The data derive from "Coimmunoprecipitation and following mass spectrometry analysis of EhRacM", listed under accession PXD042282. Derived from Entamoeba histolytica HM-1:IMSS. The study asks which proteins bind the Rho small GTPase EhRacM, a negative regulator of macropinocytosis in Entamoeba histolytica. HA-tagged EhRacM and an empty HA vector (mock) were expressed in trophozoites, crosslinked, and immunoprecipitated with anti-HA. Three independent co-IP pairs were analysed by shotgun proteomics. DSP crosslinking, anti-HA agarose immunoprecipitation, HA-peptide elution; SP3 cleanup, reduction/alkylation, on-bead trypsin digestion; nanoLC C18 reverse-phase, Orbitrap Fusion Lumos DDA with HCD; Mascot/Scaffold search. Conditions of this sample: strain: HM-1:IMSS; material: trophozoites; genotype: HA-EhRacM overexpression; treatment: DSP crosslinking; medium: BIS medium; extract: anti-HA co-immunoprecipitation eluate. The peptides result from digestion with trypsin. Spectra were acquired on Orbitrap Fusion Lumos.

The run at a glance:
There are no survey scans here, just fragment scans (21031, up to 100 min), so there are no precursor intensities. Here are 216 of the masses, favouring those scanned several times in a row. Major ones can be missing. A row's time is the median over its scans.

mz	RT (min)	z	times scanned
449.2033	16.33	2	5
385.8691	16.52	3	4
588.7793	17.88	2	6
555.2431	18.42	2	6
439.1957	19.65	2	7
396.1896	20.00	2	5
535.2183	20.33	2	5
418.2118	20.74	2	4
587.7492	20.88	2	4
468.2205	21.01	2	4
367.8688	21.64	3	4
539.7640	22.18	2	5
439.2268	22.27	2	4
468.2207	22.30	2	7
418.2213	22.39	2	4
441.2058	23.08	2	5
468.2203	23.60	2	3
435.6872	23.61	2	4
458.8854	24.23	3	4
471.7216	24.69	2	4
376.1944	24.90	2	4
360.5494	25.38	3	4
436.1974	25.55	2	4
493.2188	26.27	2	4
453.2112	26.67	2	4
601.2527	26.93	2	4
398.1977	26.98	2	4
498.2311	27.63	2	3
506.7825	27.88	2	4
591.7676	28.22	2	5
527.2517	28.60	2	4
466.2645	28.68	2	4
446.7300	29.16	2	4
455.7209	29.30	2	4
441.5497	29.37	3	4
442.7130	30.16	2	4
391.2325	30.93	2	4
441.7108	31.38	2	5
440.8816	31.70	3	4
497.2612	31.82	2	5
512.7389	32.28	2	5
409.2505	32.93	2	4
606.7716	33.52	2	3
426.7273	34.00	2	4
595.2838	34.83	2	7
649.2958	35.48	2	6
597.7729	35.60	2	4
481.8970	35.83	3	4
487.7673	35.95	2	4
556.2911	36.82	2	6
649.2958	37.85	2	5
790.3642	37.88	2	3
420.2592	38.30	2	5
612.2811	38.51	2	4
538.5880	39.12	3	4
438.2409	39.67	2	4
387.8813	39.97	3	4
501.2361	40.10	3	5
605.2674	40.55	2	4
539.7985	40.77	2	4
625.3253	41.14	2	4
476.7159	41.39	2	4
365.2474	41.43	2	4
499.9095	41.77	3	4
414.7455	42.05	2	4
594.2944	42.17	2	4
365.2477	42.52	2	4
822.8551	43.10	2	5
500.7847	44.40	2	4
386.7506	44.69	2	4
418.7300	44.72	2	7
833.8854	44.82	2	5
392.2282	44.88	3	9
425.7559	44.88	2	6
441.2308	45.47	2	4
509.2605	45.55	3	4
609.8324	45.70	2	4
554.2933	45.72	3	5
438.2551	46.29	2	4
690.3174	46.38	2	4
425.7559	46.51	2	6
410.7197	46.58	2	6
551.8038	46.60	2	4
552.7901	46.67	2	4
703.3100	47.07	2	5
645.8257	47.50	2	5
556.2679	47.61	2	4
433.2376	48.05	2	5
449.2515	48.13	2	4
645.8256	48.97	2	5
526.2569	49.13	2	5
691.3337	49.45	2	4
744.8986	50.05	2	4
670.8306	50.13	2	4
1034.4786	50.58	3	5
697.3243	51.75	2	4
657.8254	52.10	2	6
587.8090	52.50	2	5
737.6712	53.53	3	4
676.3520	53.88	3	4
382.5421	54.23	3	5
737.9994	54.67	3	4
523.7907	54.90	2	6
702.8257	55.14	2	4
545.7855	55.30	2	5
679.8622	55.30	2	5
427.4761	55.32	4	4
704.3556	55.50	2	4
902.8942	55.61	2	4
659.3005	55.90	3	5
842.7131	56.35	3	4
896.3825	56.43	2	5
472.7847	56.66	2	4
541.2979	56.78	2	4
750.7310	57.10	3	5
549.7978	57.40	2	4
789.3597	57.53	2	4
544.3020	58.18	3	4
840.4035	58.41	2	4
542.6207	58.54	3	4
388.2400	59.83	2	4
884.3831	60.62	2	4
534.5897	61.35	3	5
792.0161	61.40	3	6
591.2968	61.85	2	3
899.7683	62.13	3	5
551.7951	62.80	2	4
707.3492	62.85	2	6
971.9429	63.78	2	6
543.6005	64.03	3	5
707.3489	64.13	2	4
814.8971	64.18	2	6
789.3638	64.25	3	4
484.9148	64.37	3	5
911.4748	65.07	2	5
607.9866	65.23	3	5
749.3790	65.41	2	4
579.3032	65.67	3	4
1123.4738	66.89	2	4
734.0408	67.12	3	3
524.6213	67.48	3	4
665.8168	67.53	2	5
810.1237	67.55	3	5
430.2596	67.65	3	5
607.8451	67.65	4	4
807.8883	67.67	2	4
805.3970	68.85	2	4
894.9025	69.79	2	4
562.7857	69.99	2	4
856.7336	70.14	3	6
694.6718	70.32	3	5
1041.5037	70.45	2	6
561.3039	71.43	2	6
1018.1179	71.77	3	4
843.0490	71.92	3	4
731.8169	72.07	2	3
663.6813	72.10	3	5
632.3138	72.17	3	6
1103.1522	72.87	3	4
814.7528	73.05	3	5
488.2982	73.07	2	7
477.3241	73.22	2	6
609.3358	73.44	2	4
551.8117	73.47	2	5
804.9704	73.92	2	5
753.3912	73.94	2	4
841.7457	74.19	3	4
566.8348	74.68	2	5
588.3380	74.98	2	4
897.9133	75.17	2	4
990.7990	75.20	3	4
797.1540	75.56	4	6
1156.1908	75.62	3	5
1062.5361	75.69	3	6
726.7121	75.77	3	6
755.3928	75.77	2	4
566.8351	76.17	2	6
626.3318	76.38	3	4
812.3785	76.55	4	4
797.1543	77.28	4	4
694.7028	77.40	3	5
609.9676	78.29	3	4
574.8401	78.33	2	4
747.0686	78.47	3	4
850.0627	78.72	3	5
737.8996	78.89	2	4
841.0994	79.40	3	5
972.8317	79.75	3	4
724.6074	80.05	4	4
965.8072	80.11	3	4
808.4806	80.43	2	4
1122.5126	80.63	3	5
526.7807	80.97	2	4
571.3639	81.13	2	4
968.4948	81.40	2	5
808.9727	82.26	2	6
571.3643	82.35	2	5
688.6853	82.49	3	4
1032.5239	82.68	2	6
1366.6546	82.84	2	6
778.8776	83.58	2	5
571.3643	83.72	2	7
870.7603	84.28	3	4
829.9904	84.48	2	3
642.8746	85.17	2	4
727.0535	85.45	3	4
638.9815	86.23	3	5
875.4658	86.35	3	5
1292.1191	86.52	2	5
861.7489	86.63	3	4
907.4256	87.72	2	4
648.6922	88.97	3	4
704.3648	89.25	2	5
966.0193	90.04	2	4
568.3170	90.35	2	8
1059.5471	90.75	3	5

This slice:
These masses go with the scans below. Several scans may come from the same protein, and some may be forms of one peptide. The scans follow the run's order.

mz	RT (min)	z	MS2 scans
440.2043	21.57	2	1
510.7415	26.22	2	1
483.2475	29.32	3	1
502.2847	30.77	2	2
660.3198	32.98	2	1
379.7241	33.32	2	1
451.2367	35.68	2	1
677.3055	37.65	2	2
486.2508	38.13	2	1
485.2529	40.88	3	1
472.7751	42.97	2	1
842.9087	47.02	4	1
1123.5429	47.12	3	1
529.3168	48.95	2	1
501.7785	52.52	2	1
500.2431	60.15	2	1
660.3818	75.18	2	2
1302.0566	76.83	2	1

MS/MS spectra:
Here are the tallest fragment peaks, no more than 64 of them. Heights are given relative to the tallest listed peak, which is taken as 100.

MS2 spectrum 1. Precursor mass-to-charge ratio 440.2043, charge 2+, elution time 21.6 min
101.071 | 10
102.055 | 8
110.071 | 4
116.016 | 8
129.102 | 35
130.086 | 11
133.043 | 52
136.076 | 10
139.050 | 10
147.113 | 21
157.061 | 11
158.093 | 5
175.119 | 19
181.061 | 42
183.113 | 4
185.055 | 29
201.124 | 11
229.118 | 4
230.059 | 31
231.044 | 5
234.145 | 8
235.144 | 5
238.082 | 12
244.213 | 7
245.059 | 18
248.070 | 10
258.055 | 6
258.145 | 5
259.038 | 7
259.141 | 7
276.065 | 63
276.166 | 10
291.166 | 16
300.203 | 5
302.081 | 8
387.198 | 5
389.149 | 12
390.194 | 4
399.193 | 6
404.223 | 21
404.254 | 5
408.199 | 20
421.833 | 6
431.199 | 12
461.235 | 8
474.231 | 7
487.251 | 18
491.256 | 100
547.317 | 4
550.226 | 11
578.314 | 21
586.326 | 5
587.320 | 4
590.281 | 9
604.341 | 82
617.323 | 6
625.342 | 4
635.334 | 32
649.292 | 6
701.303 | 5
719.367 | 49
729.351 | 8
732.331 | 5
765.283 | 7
Peak labels: y4 at 491.256, y5 at 604.341, b2 at 276.065, a1 at 133.043, y6 at 719.367, y3 at 404.223, y1 at 175.119, prec-H2O^2+ at 431.199, b3 at 389.149, internal-LS at 201.124, y2 at 276.166, imm Q at 101.071, a2 at 248.070, y4-NH3 at 474.231, y2-NH3 at 259.141, b2-H2O at 258.055, y1-NH3 at 158.093, y5-H2O at 586.326, y3-NH3 at 387.198, internal-LS-H2O at 183.113, y5-NH3 at 587.320, internal-DL at 229.118
Proposed sequence: C[+57.0215]DLSQTR
Confidence in the match: 99%
Protein: Small GTPase Rab11B (EHI_107250, A0A8U0WPZ4)

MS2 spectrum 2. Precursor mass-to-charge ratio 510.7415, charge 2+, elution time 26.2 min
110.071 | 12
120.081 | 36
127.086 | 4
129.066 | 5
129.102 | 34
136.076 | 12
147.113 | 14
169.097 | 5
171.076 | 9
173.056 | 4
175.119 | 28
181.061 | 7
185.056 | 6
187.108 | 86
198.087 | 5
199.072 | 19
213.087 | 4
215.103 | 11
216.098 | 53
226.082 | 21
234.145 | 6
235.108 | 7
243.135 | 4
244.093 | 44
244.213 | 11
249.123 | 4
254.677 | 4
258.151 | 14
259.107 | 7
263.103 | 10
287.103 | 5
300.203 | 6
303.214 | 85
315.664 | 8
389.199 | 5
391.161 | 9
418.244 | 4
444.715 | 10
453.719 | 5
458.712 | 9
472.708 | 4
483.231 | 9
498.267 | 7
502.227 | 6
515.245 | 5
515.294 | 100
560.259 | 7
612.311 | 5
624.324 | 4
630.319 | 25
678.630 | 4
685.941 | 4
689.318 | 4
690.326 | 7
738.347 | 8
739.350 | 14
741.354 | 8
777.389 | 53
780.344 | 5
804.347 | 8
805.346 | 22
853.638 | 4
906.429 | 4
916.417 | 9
Peak labels: y4 at 515.294, y2 at 303.214, y6 at 777.389, a2 at 216.098, b2 at 244.093, imm F at 120.081, y1 at 175.119, y5 at 630.319, b2-H2O at 226.082, y4^2+ at 258.151, y7-H2O^2+ at 444.715, internal-FD at 263.103, b3 at 391.161, y5^2+ at 315.664, internal-FD-CO at 235.108, y4-NH3 at 498.267, prec-NH3^2+ at 502.227, y5-H2O at 612.311, y7^2+ at 453.719, y6^2+ at 389.199, internal-DP at 213.087, y3 at 418.244, y7 at 906.429
Proposed sequence: NEFDPDKR
Confidence in the match: 99%
Protein: Small GTPase Rab11B (EHI_107250, A0A8U0WPZ4)

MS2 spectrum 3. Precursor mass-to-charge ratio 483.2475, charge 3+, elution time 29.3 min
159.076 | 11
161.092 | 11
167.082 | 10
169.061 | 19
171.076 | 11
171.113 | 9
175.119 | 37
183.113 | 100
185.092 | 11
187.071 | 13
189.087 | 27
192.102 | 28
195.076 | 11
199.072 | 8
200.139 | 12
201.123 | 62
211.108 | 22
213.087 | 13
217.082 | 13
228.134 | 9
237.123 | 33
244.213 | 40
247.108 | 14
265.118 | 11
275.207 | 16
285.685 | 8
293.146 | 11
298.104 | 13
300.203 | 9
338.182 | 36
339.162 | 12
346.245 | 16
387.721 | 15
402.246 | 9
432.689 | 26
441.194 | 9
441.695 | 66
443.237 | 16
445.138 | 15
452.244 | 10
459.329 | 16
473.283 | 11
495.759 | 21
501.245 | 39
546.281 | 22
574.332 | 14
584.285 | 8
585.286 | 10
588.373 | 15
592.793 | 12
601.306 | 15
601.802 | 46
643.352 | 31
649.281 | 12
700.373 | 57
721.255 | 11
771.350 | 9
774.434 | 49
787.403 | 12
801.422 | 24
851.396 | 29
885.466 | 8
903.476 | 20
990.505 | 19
Peak labels: a2 at 201.123, y7 at 774.434, y11-NH3^2+ at 601.802, b2-H2O at 211.108, y10^2+ at 546.281, y9^2+ at 495.759, y8 at 903.476, y9 at 990.505, y8-H2O^2+ at 443.237, y2 at 275.207, y4 at 459.329, y3 at 346.245, y5 at 588.373, y7^2+ at 387.721, y11-H2O^2+ at 601.306, b3-H2O at 339.162, y8^2+ at 452.244, b4-NH3 at 441.194, y8-H2O at 885.466, y5-H2O^2+ at 285.685
Proposed sequence: EVQTSEGEELAKK
Confidence in the match: 99%
Protein: Small GTPase Rab11B (EHI_107250, A0A8U0WPZ4)

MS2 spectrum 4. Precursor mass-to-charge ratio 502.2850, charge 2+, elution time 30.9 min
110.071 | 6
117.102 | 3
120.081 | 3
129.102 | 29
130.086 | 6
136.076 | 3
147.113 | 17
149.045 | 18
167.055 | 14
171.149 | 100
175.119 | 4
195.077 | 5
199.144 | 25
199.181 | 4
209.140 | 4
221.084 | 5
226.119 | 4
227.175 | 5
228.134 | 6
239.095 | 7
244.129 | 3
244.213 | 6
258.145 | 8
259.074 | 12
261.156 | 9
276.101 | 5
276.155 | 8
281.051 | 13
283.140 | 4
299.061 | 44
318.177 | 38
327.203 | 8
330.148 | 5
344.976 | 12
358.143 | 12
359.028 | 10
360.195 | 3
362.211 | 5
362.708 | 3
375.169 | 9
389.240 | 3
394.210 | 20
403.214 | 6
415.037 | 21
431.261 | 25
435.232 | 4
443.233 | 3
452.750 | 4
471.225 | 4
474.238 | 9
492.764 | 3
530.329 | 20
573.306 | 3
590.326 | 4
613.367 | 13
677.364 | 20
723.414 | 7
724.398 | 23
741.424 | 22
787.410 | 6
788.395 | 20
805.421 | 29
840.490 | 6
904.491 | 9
Peak labels: a2 at 171.149, y3 at 318.177, y1-H2O at 129.102, y7 at 805.421, y4 at 431.261, b2 at 199.144, y7-CH4SO at 741.424, y5 at 530.329, y7-NH3 at 788.395, y6 at 677.364, y1 at 147.113, y6-CH4SO at 613.367, internal-VQM[+15.9949] at 375.169, y8 at 904.491, y2 at 261.156, b4 at 474.238, b3 at 327.203, internal-VQ at 228.134, y1-NH3 at 130.086, y7^2+ at 403.214, y8-CH4SO at 840.490, internal-QM[+15.9949] at 276.101, y8^2+ at 452.750, y2-NH3 at 244.129, internal-M[+15.9949]VI at 360.195, b5 at 573.306
Proposed sequence: VVQM[+15.9949]VIGNK
Confidence in the match: 99%
Protein: Small GTPase Rab11B (EHI_107250, A0A8U0WPZ4)

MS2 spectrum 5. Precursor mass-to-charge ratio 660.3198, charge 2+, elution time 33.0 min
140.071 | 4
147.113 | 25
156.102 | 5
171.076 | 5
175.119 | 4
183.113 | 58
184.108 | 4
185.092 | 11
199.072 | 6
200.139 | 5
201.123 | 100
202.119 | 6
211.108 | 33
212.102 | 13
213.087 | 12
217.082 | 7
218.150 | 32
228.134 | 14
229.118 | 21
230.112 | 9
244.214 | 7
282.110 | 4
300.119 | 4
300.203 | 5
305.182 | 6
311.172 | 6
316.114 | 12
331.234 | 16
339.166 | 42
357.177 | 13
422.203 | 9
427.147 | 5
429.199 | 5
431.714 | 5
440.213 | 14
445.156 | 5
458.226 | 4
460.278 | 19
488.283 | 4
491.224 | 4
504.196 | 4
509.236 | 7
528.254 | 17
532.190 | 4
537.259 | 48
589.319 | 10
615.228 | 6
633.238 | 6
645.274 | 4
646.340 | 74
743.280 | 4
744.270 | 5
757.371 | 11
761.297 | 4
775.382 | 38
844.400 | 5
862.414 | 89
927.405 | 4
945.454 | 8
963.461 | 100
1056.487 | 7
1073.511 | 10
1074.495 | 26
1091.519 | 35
Relative to scan 3, the neutral mass is about 128.10 Da lighter. Shifted by that mass: that scan's y2 to 147.113 (y1 here), y3 to 218.150 (y2 here), y4 to 331.234 (y3 here), y5 to 460.278 (y4 here), y7 to 646.340 (y6 here).
Peak labels: a2 at 201.123, y9 at 963.461, y8 at 862.414, y6 at 646.340, y10-H2O^2+ at 537.259, b3-H2O at 339.166, y7 at 775.382, y10 at 1091.519, b2-H2O at 211.108, y2 at 218.150, y10-NH3 at 1074.495, y1 at 147.113, b2 at 229.118, y4 at 460.278, y3 at 331.234, internal-VQ at 228.134, b4-H2O at 440.213, b3 at 357.177, internal-QT-H2O at 212.102, internal-EGE at 316.114, y7-H2O at 757.371, y10-H2O at 1073.511, y5 at 589.319, internal-QT at 230.112, y9-H2O at 945.454, internal-SE at 217.082, internal-SE-H2O at 199.072, internal-QT-CO at 202.119, y2-H2O at 200.139, internal-EGEE at 445.156, y8-H2O at 844.400, y8^2+ at 431.714, internal-GEEL at 429.199, b4 at 458.226
Proposed sequence: EVQTSEGEELAK
Confidence in the match: 99%
Protein: Small GTPase Rab11B (EHI_107250, A0A8U0WPZ4)

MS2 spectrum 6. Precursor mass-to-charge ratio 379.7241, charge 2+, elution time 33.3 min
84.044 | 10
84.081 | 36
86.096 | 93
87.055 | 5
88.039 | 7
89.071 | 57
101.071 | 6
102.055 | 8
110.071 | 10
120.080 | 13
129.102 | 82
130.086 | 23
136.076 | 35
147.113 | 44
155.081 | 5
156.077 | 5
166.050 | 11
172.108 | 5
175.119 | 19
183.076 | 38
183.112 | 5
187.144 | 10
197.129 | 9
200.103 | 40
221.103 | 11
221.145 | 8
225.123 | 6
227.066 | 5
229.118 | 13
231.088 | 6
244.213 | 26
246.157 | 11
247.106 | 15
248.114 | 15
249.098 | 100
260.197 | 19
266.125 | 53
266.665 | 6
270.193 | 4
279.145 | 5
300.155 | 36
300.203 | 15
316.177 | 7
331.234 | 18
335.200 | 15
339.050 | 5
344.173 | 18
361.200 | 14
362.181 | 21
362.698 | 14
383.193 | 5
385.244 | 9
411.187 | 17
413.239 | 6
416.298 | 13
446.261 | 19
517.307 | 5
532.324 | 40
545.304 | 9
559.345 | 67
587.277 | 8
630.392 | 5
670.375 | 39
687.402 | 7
Peak labels: imm L/I at 86.096, y1-H2O at 129.102, y5 at 559.345, y1 at 147.113, b2 at 200.103, y6-NH3 at 670.375, b2-NH3 at 183.076, internal-LDA at 300.155, imm K-NH3 at 84.081, y1-NH3 at 130.086, y2 at 260.197, y4 at 446.261, y3 at 331.234, b4-NH3 at 411.187, y6-H2O^2+ at 335.200, imm Q-NH3 at 84.044, y6 at 687.402, imm D at 88.039, internal-LDAI at 413.239, imm Q at 101.071, a2 at 172.108
Proposed sequence: AQLDAIK
Confidence in the match: 99%
Protein: G domain-containing protein (EHI_011270, C4M7D6)

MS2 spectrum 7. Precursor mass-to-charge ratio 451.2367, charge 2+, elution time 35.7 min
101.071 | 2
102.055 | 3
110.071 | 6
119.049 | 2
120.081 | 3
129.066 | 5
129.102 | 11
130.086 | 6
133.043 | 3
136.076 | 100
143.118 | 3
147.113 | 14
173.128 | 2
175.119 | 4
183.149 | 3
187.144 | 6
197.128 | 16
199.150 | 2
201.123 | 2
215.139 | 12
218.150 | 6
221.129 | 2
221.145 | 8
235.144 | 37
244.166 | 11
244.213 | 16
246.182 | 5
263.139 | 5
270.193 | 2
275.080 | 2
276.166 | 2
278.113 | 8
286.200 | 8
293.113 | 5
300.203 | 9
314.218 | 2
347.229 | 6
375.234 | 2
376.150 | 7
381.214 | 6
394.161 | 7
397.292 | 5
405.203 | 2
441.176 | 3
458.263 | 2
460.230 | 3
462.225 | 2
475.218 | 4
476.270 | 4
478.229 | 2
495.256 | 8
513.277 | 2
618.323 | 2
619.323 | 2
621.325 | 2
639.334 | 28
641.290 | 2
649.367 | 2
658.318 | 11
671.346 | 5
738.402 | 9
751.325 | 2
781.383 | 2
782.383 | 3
Peak labels: imm Y at 136.076, a2 at 235.144, y5 at 639.334, y1 at 147.113, y1-H2O at 129.102, y6 at 738.402, internal-YET at 394.161, internal-YET-H2O at 376.150, y3 at 347.229, y1-NH3 at 130.086, internal-YE at 293.113, b2 at 263.139, y2 at 246.182, y4 at 476.270, imm E at 102.055, internal-TV-CO at 173.128, internal-TV at 201.123, y4-H2O at 458.263, y5-H2O at 621.325
Proposed sequence: YVYETVK
Confidence in the match: 99%
Protein: G domain-containing protein (EHI_011270, C4M7D6)

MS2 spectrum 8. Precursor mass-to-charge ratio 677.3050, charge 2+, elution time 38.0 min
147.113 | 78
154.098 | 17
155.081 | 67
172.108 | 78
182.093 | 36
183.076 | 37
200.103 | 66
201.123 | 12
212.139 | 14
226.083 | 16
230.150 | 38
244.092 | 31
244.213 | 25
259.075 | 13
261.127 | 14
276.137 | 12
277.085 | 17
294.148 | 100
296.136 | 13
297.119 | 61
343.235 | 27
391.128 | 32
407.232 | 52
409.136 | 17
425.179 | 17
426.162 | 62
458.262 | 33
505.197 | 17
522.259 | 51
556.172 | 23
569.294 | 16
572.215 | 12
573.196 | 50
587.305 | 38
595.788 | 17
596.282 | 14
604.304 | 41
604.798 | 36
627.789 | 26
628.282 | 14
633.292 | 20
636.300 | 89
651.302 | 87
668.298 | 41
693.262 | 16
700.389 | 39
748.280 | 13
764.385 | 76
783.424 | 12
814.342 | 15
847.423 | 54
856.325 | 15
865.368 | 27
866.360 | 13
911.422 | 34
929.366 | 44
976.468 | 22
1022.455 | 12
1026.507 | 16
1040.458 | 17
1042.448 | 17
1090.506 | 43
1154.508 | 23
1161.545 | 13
Peak labels: y2 at 294.148, y5 at 651.302, a2 at 172.108, y1 at 147.113, y6 at 764.385, b2 at 200.103, b4-NH3 at 426.162, b3-NH3 at 297.119, y7-CH4SO at 847.423, y3 at 407.232, y4 at 522.259, b5-NH3 at 573.196, b8-H2O at 929.366, y9-CH4SO at 1090.506, prec-H2O^2+ at 668.298, y6-CH4SO at 700.389, y5-CH4SO at 587.305, y2-CH4SO at 230.150, b2-NH3 at 183.076, b2-H2O at 182.093, y7 at 911.422, y4-CH4SO at 458.262, internal-NEM[+15.9949] at 391.128, internal-NE at 244.092, y3-CH4SO at 343.235, y9 at 1154.508, y8-CH4SO at 976.468, y5-H2O at 633.292, b9-H2O at 1042.448, internal-M[+15.9949]IED at 505.197, y8 at 1040.458, internal-EM[+15.9949] at 277.085, b4-H2O at 425.179, internal-NE-H2O at 226.083, b7-H2O at 814.342, internal-M[+15.9949]I at 261.127, b3-H2O at 296.136, y10-CH4SO at 1161.545, internal-EM[+15.9949]-H2O at 259.075, y2-H2O at 276.137, b5-H2O at 572.215, y8-H2O at 1022.455
Proposed sequence: QANEM[+15.9949]IEDIM[+15.9949]K
Confidence in the match: 99%
Protein: G domain-containing protein (EHI_011270, C4M7D6)

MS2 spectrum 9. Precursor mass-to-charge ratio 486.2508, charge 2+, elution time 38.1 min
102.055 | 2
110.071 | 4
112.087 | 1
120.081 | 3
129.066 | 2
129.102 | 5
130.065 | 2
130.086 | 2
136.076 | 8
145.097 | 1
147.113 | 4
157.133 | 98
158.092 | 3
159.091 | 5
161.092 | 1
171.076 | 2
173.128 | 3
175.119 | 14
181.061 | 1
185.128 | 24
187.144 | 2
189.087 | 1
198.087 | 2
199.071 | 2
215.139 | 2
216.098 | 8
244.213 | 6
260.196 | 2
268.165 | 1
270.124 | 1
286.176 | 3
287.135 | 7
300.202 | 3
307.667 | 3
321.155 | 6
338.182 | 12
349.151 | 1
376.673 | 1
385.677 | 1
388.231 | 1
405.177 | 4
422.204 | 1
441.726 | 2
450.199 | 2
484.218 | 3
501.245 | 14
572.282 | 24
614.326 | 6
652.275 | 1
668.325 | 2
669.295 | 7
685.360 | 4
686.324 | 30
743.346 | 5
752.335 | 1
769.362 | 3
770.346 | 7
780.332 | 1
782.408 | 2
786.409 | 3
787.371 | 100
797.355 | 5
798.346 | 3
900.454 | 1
Peak labels: y6 at 787.371, a2 at 157.133, y5 at 686.324, b2 at 185.128, y4 at 572.282, y3 at 501.245, y1 at 175.119, y2 at 338.182, imm Y at 136.076, internal-TN at 216.098, y5-NH3 at 669.295, internal-TNA at 287.135, y6-NH3 at 770.346, y2-NH3 at 321.155, y6-H2O at 769.362, y3-NH3 at 484.218, b3 at 286.176, y1-NH3 at 158.092, internal-IT-CO at 187.144, internal-IT at 215.139, internal-TNAY at 450.199, y7-H2O^2+ at 441.726, internal-TN-H2O at 198.087, y6-NH3^2+ at 385.677, y7 at 900.454, b3-H2O at 268.165, internal-NAY at 349.151, imm R-NH3 at 112.087
Proposed sequence: AITNAYYR
Confidence in the match: 99%
Protein: Small GTPase Rab11B (EHI_107250, A0A8U0WPZ4)

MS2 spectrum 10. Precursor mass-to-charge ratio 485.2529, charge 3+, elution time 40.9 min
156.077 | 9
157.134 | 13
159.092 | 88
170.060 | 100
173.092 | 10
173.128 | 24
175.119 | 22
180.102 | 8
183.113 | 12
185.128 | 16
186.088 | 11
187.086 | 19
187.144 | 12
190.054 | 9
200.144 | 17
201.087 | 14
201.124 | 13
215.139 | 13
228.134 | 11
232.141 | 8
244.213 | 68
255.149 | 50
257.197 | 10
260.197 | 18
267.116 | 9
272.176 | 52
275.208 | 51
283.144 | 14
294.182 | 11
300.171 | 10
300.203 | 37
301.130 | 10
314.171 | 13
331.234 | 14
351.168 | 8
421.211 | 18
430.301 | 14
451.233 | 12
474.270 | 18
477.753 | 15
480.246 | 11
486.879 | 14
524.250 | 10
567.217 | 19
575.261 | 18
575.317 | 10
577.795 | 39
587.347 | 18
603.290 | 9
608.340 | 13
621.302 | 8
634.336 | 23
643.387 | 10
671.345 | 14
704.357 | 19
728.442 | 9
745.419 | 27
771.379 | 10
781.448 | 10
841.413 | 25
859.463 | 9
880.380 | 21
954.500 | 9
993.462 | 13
Peak labels: imm W at 159.092, a2 at 272.176, y2 at 275.208, y10^2+ at 577.795, y7 at 841.413, y11^2+ at 634.336, y6 at 704.357, y7^2+ at 421.211, y8^2+ at 477.753, internal-LAE at 314.171, internal-AELH at 451.233, b2 at 300.171, b9-NH3^2+ at 524.250, y2-H2O at 257.197, y5 at 575.317, y8 at 954.500
Proposed sequence: WLAELHENADKK
Confidence in the match: 99%
Protein: Small GTPase Rab11B (EHI_107250, A0A8U0WPZ4)

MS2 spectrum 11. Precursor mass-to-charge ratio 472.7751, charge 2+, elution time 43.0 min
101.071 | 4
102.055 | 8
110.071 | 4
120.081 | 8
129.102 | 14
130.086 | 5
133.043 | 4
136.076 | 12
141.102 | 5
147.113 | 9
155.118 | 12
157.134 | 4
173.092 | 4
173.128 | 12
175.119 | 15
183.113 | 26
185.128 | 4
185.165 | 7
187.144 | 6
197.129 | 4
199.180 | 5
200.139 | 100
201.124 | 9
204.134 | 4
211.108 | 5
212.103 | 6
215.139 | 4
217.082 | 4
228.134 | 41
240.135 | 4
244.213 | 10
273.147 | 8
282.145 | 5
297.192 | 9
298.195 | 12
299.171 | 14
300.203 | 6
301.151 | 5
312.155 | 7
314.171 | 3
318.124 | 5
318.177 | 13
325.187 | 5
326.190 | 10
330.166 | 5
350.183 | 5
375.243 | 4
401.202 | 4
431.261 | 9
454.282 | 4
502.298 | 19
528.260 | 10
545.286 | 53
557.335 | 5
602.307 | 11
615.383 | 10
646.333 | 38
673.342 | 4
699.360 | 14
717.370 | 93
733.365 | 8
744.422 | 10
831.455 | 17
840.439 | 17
Peak labels: b2-H2O at 183.113, y5 at 502.298, y8 at 831.455, y1-H2O at 129.102, y3 at 318.177, a2 at 173.128, y6 at 615.383, y7 at 744.422, y1 at 147.113, y4 at 431.261, b2 at 201.124, imm E at 102.055, b3-H2O at 312.155, y1-NH3 at 130.086, y3-NH3 at 301.151, b3 at 330.166, y2 at 204.134, internal-SEIA at 401.202, internal-EIA at 314.171
Proposed sequence: LSEIALNGK
Confidence in the match: 99%
Protein: G domain-containing protein (EHI_011270, C4M7D6)
Probable co-eluting peptide: NLATPLC[+57.0215]R/2 at m/z 472.75, with y1 at 175.119, b2 at 228.134, b3 at 299.171, y4 at 545.286, y5 at 646.333, y6 at 717.370

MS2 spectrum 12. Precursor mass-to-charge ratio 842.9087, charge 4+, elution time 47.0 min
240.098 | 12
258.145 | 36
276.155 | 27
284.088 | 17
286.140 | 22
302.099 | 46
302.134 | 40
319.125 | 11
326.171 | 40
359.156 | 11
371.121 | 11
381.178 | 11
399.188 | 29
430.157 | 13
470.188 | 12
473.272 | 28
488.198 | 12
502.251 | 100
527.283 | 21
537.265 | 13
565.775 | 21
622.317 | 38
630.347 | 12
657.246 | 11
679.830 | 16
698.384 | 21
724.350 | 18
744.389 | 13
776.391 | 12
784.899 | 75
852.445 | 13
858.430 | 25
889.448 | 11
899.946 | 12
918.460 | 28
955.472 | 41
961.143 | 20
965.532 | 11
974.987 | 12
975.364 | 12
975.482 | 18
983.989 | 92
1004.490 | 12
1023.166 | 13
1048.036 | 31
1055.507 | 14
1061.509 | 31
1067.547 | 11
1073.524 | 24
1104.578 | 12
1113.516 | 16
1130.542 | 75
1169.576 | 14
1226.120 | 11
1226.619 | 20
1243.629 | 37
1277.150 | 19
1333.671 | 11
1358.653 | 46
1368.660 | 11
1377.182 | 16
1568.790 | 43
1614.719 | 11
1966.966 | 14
Peak labels: y4 at 502.251, y18^2+ at 983.989, y10 at 1130.542, y14^2+ at 784.899, internal-DGE at 302.099, y12 at 1358.653, y14 at 1568.790, b3 at 302.134, internal-PID at 326.171, y11^2+ at 622.317, y11 at 1243.629, y2-H2O at 258.145, y29^3+ at 1061.509, y19^2+ at 1048.036, internal-PATE at 399.188, y25^3+ at 918.460, y2 at 276.155, y7 at 858.430, y9 at 1073.524, internal-DLG at 286.140, y10^2+ at 565.775, y22^2+ isotope at 1226.619, y26^3+ at 961.143, y18-NH3^2+ at 975.482, internal-DGE-H2O at 284.088, y10-NH3 at 1113.516, y25^2+ at 1377.182, y12^2+ at 679.830, y9-H2O at 1055.507, y18 at 1966.966, internal-DGEQ at 430.157, y9^2+ at 537.265, y6 at 744.389, y28^3+ at 1023.166, y14-NH3^2+ at 776.391, b5-H2O at 470.188, y20^2+ at 1104.578, y16^2+ at 899.946, y5 at 630.347, b5 at 488.198, y18-H2O^2+ at 974.987, b4 at 359.156, y24^2+ at 1333.671, y25-NH3^2+ at 1368.660, y24^3+ at 889.448, y22^2+ at 1226.120
Proposed sequence: SVDGEQSNTNEIKPATEPIDLGSQNNKPEEK
Confidence in the match: 99%
Protein: Small GTPase Rab11B (EHI_107250, A0A8U0WPZ4)

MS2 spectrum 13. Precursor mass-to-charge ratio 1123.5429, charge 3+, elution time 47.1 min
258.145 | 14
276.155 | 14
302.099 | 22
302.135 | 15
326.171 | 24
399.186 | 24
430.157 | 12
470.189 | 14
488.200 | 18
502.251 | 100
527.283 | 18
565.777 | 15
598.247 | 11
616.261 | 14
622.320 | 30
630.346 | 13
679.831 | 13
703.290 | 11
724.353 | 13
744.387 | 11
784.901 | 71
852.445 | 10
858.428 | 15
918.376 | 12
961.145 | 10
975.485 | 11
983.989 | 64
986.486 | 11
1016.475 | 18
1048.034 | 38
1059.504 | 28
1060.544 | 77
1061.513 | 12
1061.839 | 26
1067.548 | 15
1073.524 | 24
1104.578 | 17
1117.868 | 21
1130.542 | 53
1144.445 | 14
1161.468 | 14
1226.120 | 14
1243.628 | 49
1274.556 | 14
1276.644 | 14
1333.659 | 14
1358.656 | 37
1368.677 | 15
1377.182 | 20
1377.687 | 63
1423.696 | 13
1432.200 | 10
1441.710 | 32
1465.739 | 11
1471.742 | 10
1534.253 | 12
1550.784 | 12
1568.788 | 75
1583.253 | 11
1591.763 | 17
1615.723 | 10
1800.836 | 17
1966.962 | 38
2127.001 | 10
The same neutral mass as scan 12, in a different charge state and at about the same time. The peaks in common include scan 12's y18, y18^2+, y19^2+, y20^2+, y22^2+, y24^2+, y25^2+ and y29^3+.
Peak labels: y4 at 502.251, y14 at 1568.788, y14^2+ at 784.901, y18^2+ at 983.989, y10 at 1130.542, y11 at 1243.628, y18 at 1966.962, y19^2+ at 1048.034, y12 at 1358.656, y11^2+ at 622.320, y29^3+ isotope at 1061.839, internal-PATE at 399.186, y9 at 1073.524, internal-PID at 326.171, internal-DGE at 302.099, prec-NH3^3+ at 1117.868, y25^2+ at 1377.182, b5 at 488.200, y20^2+ at 1104.578, b17 at 1800.836, y29^2+ at 1591.763, y10^2+ at 565.777, y7 at 858.428, b3 at 302.135, y25-NH3^2+ at 1368.677, b11 at 1161.468, y23^2+ at 1276.644, b6 at 616.261, b5-H2O at 470.189, y2 at 276.155, b11-NH3 at 1144.445, y2-H2O at 258.145, y24^2+ at 1333.659, y22^2+ at 1226.120, b12 at 1274.556, y5 at 630.346, y12^2+ at 679.831, b9 at 918.376, y28^2+ at 1534.253, y14-H2O at 1550.784, y29^3+ at 1061.513, internal-DGEQ at 430.157, b7 at 703.290, y6 at 744.387, y18-NH3^2+ at 975.485, b6-H2O at 598.247, y29-NH3^2+ at 1583.253, y8 at 986.486, y26-H2O^2+ at 1432.200, y13 at 1471.742
Proposed sequence: SVDGEQSNTNEIKPATEPIDLGSQNNKPEEK
Confidence in the match: 99%
Protein: Small GTPase Rab11B (EHI_107250, A0A8U0WPZ4)

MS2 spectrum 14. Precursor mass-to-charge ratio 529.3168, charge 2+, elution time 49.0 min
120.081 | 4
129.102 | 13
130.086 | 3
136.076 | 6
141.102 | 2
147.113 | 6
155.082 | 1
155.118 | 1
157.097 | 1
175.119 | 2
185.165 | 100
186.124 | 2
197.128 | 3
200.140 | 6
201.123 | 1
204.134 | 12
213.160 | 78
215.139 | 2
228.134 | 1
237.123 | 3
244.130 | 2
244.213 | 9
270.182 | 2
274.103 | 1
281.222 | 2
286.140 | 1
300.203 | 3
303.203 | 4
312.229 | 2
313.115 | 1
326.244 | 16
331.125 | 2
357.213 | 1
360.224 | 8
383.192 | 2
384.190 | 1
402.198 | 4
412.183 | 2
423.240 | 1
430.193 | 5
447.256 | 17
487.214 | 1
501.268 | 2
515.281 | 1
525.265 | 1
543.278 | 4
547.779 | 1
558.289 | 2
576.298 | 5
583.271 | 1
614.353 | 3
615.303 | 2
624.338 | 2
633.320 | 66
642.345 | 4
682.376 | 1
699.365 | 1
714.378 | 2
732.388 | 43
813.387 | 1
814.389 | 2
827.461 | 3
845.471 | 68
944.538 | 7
Peak labels: a2 at 185.165, b2 at 213.160, y9 at 845.471, y7 at 633.320, y8 at 732.388, y5 at 447.256, b3 at 326.244, y1-H2O at 129.102, y2 at 204.134, y4 at 360.224, y10 at 944.538, y1 at 147.113, y6 at 576.298, y3 at 303.203, y9-H2O at 827.461, y1-NH3 at 130.086, internal-SGV at 244.130, y7-H2O at 615.303, internal-GESG at 331.125, y2-H2O at 186.124, y6-H2O at 558.289, internal-LVG at 270.182, y8-H2O at 714.378, internal-VLV at 312.229, internal-VGE at 286.140, internal-GES at 274.103, internal-VG at 157.097, y9^2+ at 423.240
Proposed sequence: IVLVGESGVGK
Confidence in the match: 99%
Protein: Small GTPase Rab11B (EHI_107250, A0A8U0WPZ4)

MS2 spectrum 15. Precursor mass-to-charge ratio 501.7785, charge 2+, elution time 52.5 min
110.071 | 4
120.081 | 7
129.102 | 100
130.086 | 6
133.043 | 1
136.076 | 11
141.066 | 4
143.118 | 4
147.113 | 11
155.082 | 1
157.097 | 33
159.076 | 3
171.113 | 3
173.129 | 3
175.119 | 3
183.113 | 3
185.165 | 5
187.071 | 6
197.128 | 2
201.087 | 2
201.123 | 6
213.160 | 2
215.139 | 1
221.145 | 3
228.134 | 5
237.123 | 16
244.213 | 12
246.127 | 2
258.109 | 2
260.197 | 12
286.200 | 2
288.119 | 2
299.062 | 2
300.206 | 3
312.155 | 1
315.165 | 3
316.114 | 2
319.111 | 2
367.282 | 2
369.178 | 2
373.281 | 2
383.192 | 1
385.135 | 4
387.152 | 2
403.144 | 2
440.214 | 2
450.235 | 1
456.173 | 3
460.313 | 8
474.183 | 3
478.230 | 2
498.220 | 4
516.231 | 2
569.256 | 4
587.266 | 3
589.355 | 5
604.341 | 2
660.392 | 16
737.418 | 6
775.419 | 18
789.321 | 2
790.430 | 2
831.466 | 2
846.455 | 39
Peak labels: a2 at 129.102, y8 at 846.455, b2 at 157.097, y7 at 775.419, y6 at 660.392, y2 at 260.197, y1 at 147.113, y4 at 460.313, internal-SI at 201.123, internal-AD at 187.071, y1-NH3 at 130.086, b3 at 228.134, y5 at 589.355, internal-VA-CO at 143.118, internal-AD-CO at 159.076, internal-SI-CO at 173.129, internal-VA at 171.113, internal-SI-H2O at 183.113, internal-DAES at 403.144, y3 at 373.281, internal-AE at 201.087, internal-AES at 288.119, internal-DAE at 316.114, internal-ADAE at 387.152, internal-ADA at 258.109
Proposed sequence: GVADAESILK
Confidence in the match: 99%
Protein: G domain-containing protein (EHI_011270, C4M7D6)

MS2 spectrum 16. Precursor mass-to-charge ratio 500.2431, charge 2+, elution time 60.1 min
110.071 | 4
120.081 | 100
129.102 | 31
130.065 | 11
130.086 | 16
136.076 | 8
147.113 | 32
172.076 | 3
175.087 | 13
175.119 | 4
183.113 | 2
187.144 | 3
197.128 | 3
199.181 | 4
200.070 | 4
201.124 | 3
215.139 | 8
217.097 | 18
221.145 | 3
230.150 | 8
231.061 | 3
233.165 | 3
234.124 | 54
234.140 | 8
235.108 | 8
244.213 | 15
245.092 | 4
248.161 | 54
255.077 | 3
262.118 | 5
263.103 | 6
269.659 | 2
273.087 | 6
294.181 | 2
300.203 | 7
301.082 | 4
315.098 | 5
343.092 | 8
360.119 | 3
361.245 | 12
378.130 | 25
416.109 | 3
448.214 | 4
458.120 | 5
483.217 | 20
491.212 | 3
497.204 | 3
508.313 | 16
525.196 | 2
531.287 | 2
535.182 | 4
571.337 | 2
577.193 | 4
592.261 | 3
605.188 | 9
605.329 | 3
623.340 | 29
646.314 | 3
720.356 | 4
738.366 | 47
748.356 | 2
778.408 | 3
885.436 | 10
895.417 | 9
Peak labels: imm F at 120.081, a2 at 234.124, y2 at 248.161, y6 at 738.366, y1 at 147.113, y1-H2O at 129.102, y5 at 623.340, internal-FDD at 378.130, y4 at 508.313, y1-NH3 at 130.086, y3 at 361.245, y7 at 885.436, y2-H2O at 230.150, internal-FD-CO at 235.108, internal-IT at 215.139, internal-FD at 263.103, b2 at 262.118, b2-NH3 at 245.092, y6-H2O at 720.356, internal-DDFI at 491.212, internal-IT-CO at 187.144, internal-DD at 231.061, y5-H2O at 605.329, b3-NH3 at 360.119, internal-IT-H2O at 197.128, internal-FDDF at 525.196
Proposed sequence: NFDDFITK
Confidence in the match: 99%
Protein: G domain-containing protein (EHI_011270, C4M7D6)

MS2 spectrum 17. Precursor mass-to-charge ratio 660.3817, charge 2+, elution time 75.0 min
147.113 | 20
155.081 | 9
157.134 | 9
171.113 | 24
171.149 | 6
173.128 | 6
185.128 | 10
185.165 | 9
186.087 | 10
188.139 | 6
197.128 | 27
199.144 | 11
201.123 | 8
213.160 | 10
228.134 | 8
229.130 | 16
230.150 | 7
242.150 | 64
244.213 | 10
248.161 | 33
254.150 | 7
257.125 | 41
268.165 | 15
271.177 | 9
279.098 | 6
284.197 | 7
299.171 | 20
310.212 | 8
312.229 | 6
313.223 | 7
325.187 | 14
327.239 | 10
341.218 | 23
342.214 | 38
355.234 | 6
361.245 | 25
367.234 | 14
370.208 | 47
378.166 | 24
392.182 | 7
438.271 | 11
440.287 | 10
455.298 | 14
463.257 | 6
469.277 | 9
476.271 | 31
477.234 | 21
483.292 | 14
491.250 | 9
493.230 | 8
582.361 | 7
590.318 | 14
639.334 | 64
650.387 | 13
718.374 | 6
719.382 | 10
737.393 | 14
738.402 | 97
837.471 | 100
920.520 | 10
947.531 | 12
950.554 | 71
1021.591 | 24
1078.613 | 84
Peak labels: y7 at 837.471, y6 at 738.402, y10 at 1078.613, y8 at 950.554, b3 at 242.150, y5 at 639.334, b5 at 370.208, a5 at 342.214, y2 at 248.161, y4 at 476.271, y3 at 361.245, internal-LG at 171.113, y9 at 1021.591, internal-VYD at 378.166, internal-GALV at 341.218, internal-VVYD at 477.234, y1 at 147.113, b4 at 299.171, a6 at 455.298, b6 at 483.292, internal-VV at 199.144, internal-LV at 213.160, internal-AL at 185.128, internal-AL-CO at 157.134, internal-VYDI at 491.250, internal-LV-CO at 185.165, a4 at 271.177, internal-YDIT at 493.230, y2-H2O at 230.150, internal-YDI at 392.182, b7 at 582.361, internal-ALV at 284.197, internal-LVV at 312.229, internal-YD at 279.098, internal-VV-CO at 171.149, internal-LGAL at 355.234
Proposed sequence: GALGALVVYDITK
Confidence in the match: 99%
Protein: Small GTPase Rab11B (EHI_107250, A0A8U0WPZ4)
Probable co-eluting peptide: NITHLASPLLGNVGTVFVK/3 at m/z 660.72, with b2 at 228.134, y6 at 650.387, b7 at 737.393, y9 at 920.520, b9 at 947.531

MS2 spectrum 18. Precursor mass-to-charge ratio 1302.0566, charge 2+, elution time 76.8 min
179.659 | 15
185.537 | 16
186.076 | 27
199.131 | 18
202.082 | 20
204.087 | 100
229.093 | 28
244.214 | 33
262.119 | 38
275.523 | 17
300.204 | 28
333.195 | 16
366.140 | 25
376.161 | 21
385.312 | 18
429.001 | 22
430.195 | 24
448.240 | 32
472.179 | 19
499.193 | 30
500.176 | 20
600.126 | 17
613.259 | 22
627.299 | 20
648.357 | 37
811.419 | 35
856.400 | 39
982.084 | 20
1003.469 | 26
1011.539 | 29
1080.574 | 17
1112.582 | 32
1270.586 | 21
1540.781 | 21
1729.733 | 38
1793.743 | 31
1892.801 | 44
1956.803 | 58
Peak labels: y15 at 1956.803, y15-CH4SO at 1892.801, y6 at 856.400, b2 at 262.119, y14-CH4SO at 1729.733, y14 at 1793.743, y7 at 1003.469, b3 at 376.161, y4 at 627.299, y2 at 333.195
Proposed sequence: FNNSAIYSDNTEDEFTQM[+15.9949]FWK
Confidence in the match: 90%
Protein: G domain-containing protein (EHI_011270, C4M7D6)

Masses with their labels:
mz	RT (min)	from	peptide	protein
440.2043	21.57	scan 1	C[+57.0215]DLSQTR	Small GTPase Rab11B (A0A8U0WPZ4)
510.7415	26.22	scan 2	NEFDPDKR	Small GTPase Rab11B (A0A8U0WPZ4)
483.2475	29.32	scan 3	EVQTSEGEELAKK	Small GTPase Rab11B (A0A8U0WPZ4)
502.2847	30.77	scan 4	VVQM[+15.9949]VIGNK	Small GTPase Rab11B (A0A8U0WPZ4)
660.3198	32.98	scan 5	EVQTSEGEELAK	Small GTPase Rab11B (A0A8U0WPZ4)
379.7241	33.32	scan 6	AQLDAIK	G domain-containing protein (C4M7D6)
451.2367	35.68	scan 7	YVYETVK	G domain-containing protein (C4M7D6)
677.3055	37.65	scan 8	QANEM[+15.9949]IEDIM[+15.9949]K	G domain-containing protein (C4M7D6)
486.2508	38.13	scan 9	AITNAYYR	Small GTPase Rab11B (A0A8U0WPZ4)
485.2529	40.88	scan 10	WLAELHENADKK	Small GTPase Rab11B (A0A8U0WPZ4)
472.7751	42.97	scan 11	LSEIALNGK	G domain-containing protein (C4M7D6)
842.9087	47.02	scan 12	SVDGEQSNTNEIKPATEPIDLGSQNNKPEEK	Small GTPase Rab11B (A0A8U0WPZ4)
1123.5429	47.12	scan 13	SVDGEQSNTNEIKPATEPIDLGSQNNKPEEK	Small GTPase Rab11B (A0A8U0WPZ4)
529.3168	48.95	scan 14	IVLVGESGVGK	Small GTPase Rab11B (A0A8U0WPZ4)
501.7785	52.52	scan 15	GVADAESILK	G domain-containing protein (C4M7D6)
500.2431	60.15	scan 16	NFDDFITK	G domain-containing protein (C4M7D6)
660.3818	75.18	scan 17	GALGALVVYDITK	Small GTPase Rab11B (A0A8U0WPZ4)
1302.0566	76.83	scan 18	FNNSAIYSDNTEDEFTQM[+15.9949]FWK	G domain-containing protein (C4M7D6)

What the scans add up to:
- Scans 1, 2, 3, 4, 5, 9, 10, 12, 13, 14 and 17: 10 peptides of Small GTPase Rab11B (EHI_107250, A0A8U0WPZ4). These scans cover residues 13-23, 33-40, 74-94, 104-144 and 178-208 of its 211 residues.
- Scans 6, 7, 8, 11, 15, 16 and 18: 7 peptides of G domain-containing protein (EHI_011270, C4M7D6). These scans cover residues 478-498, 503-510, 534-540, 649-655, 673-682, 709-717 and 752-762 of its 805 residues.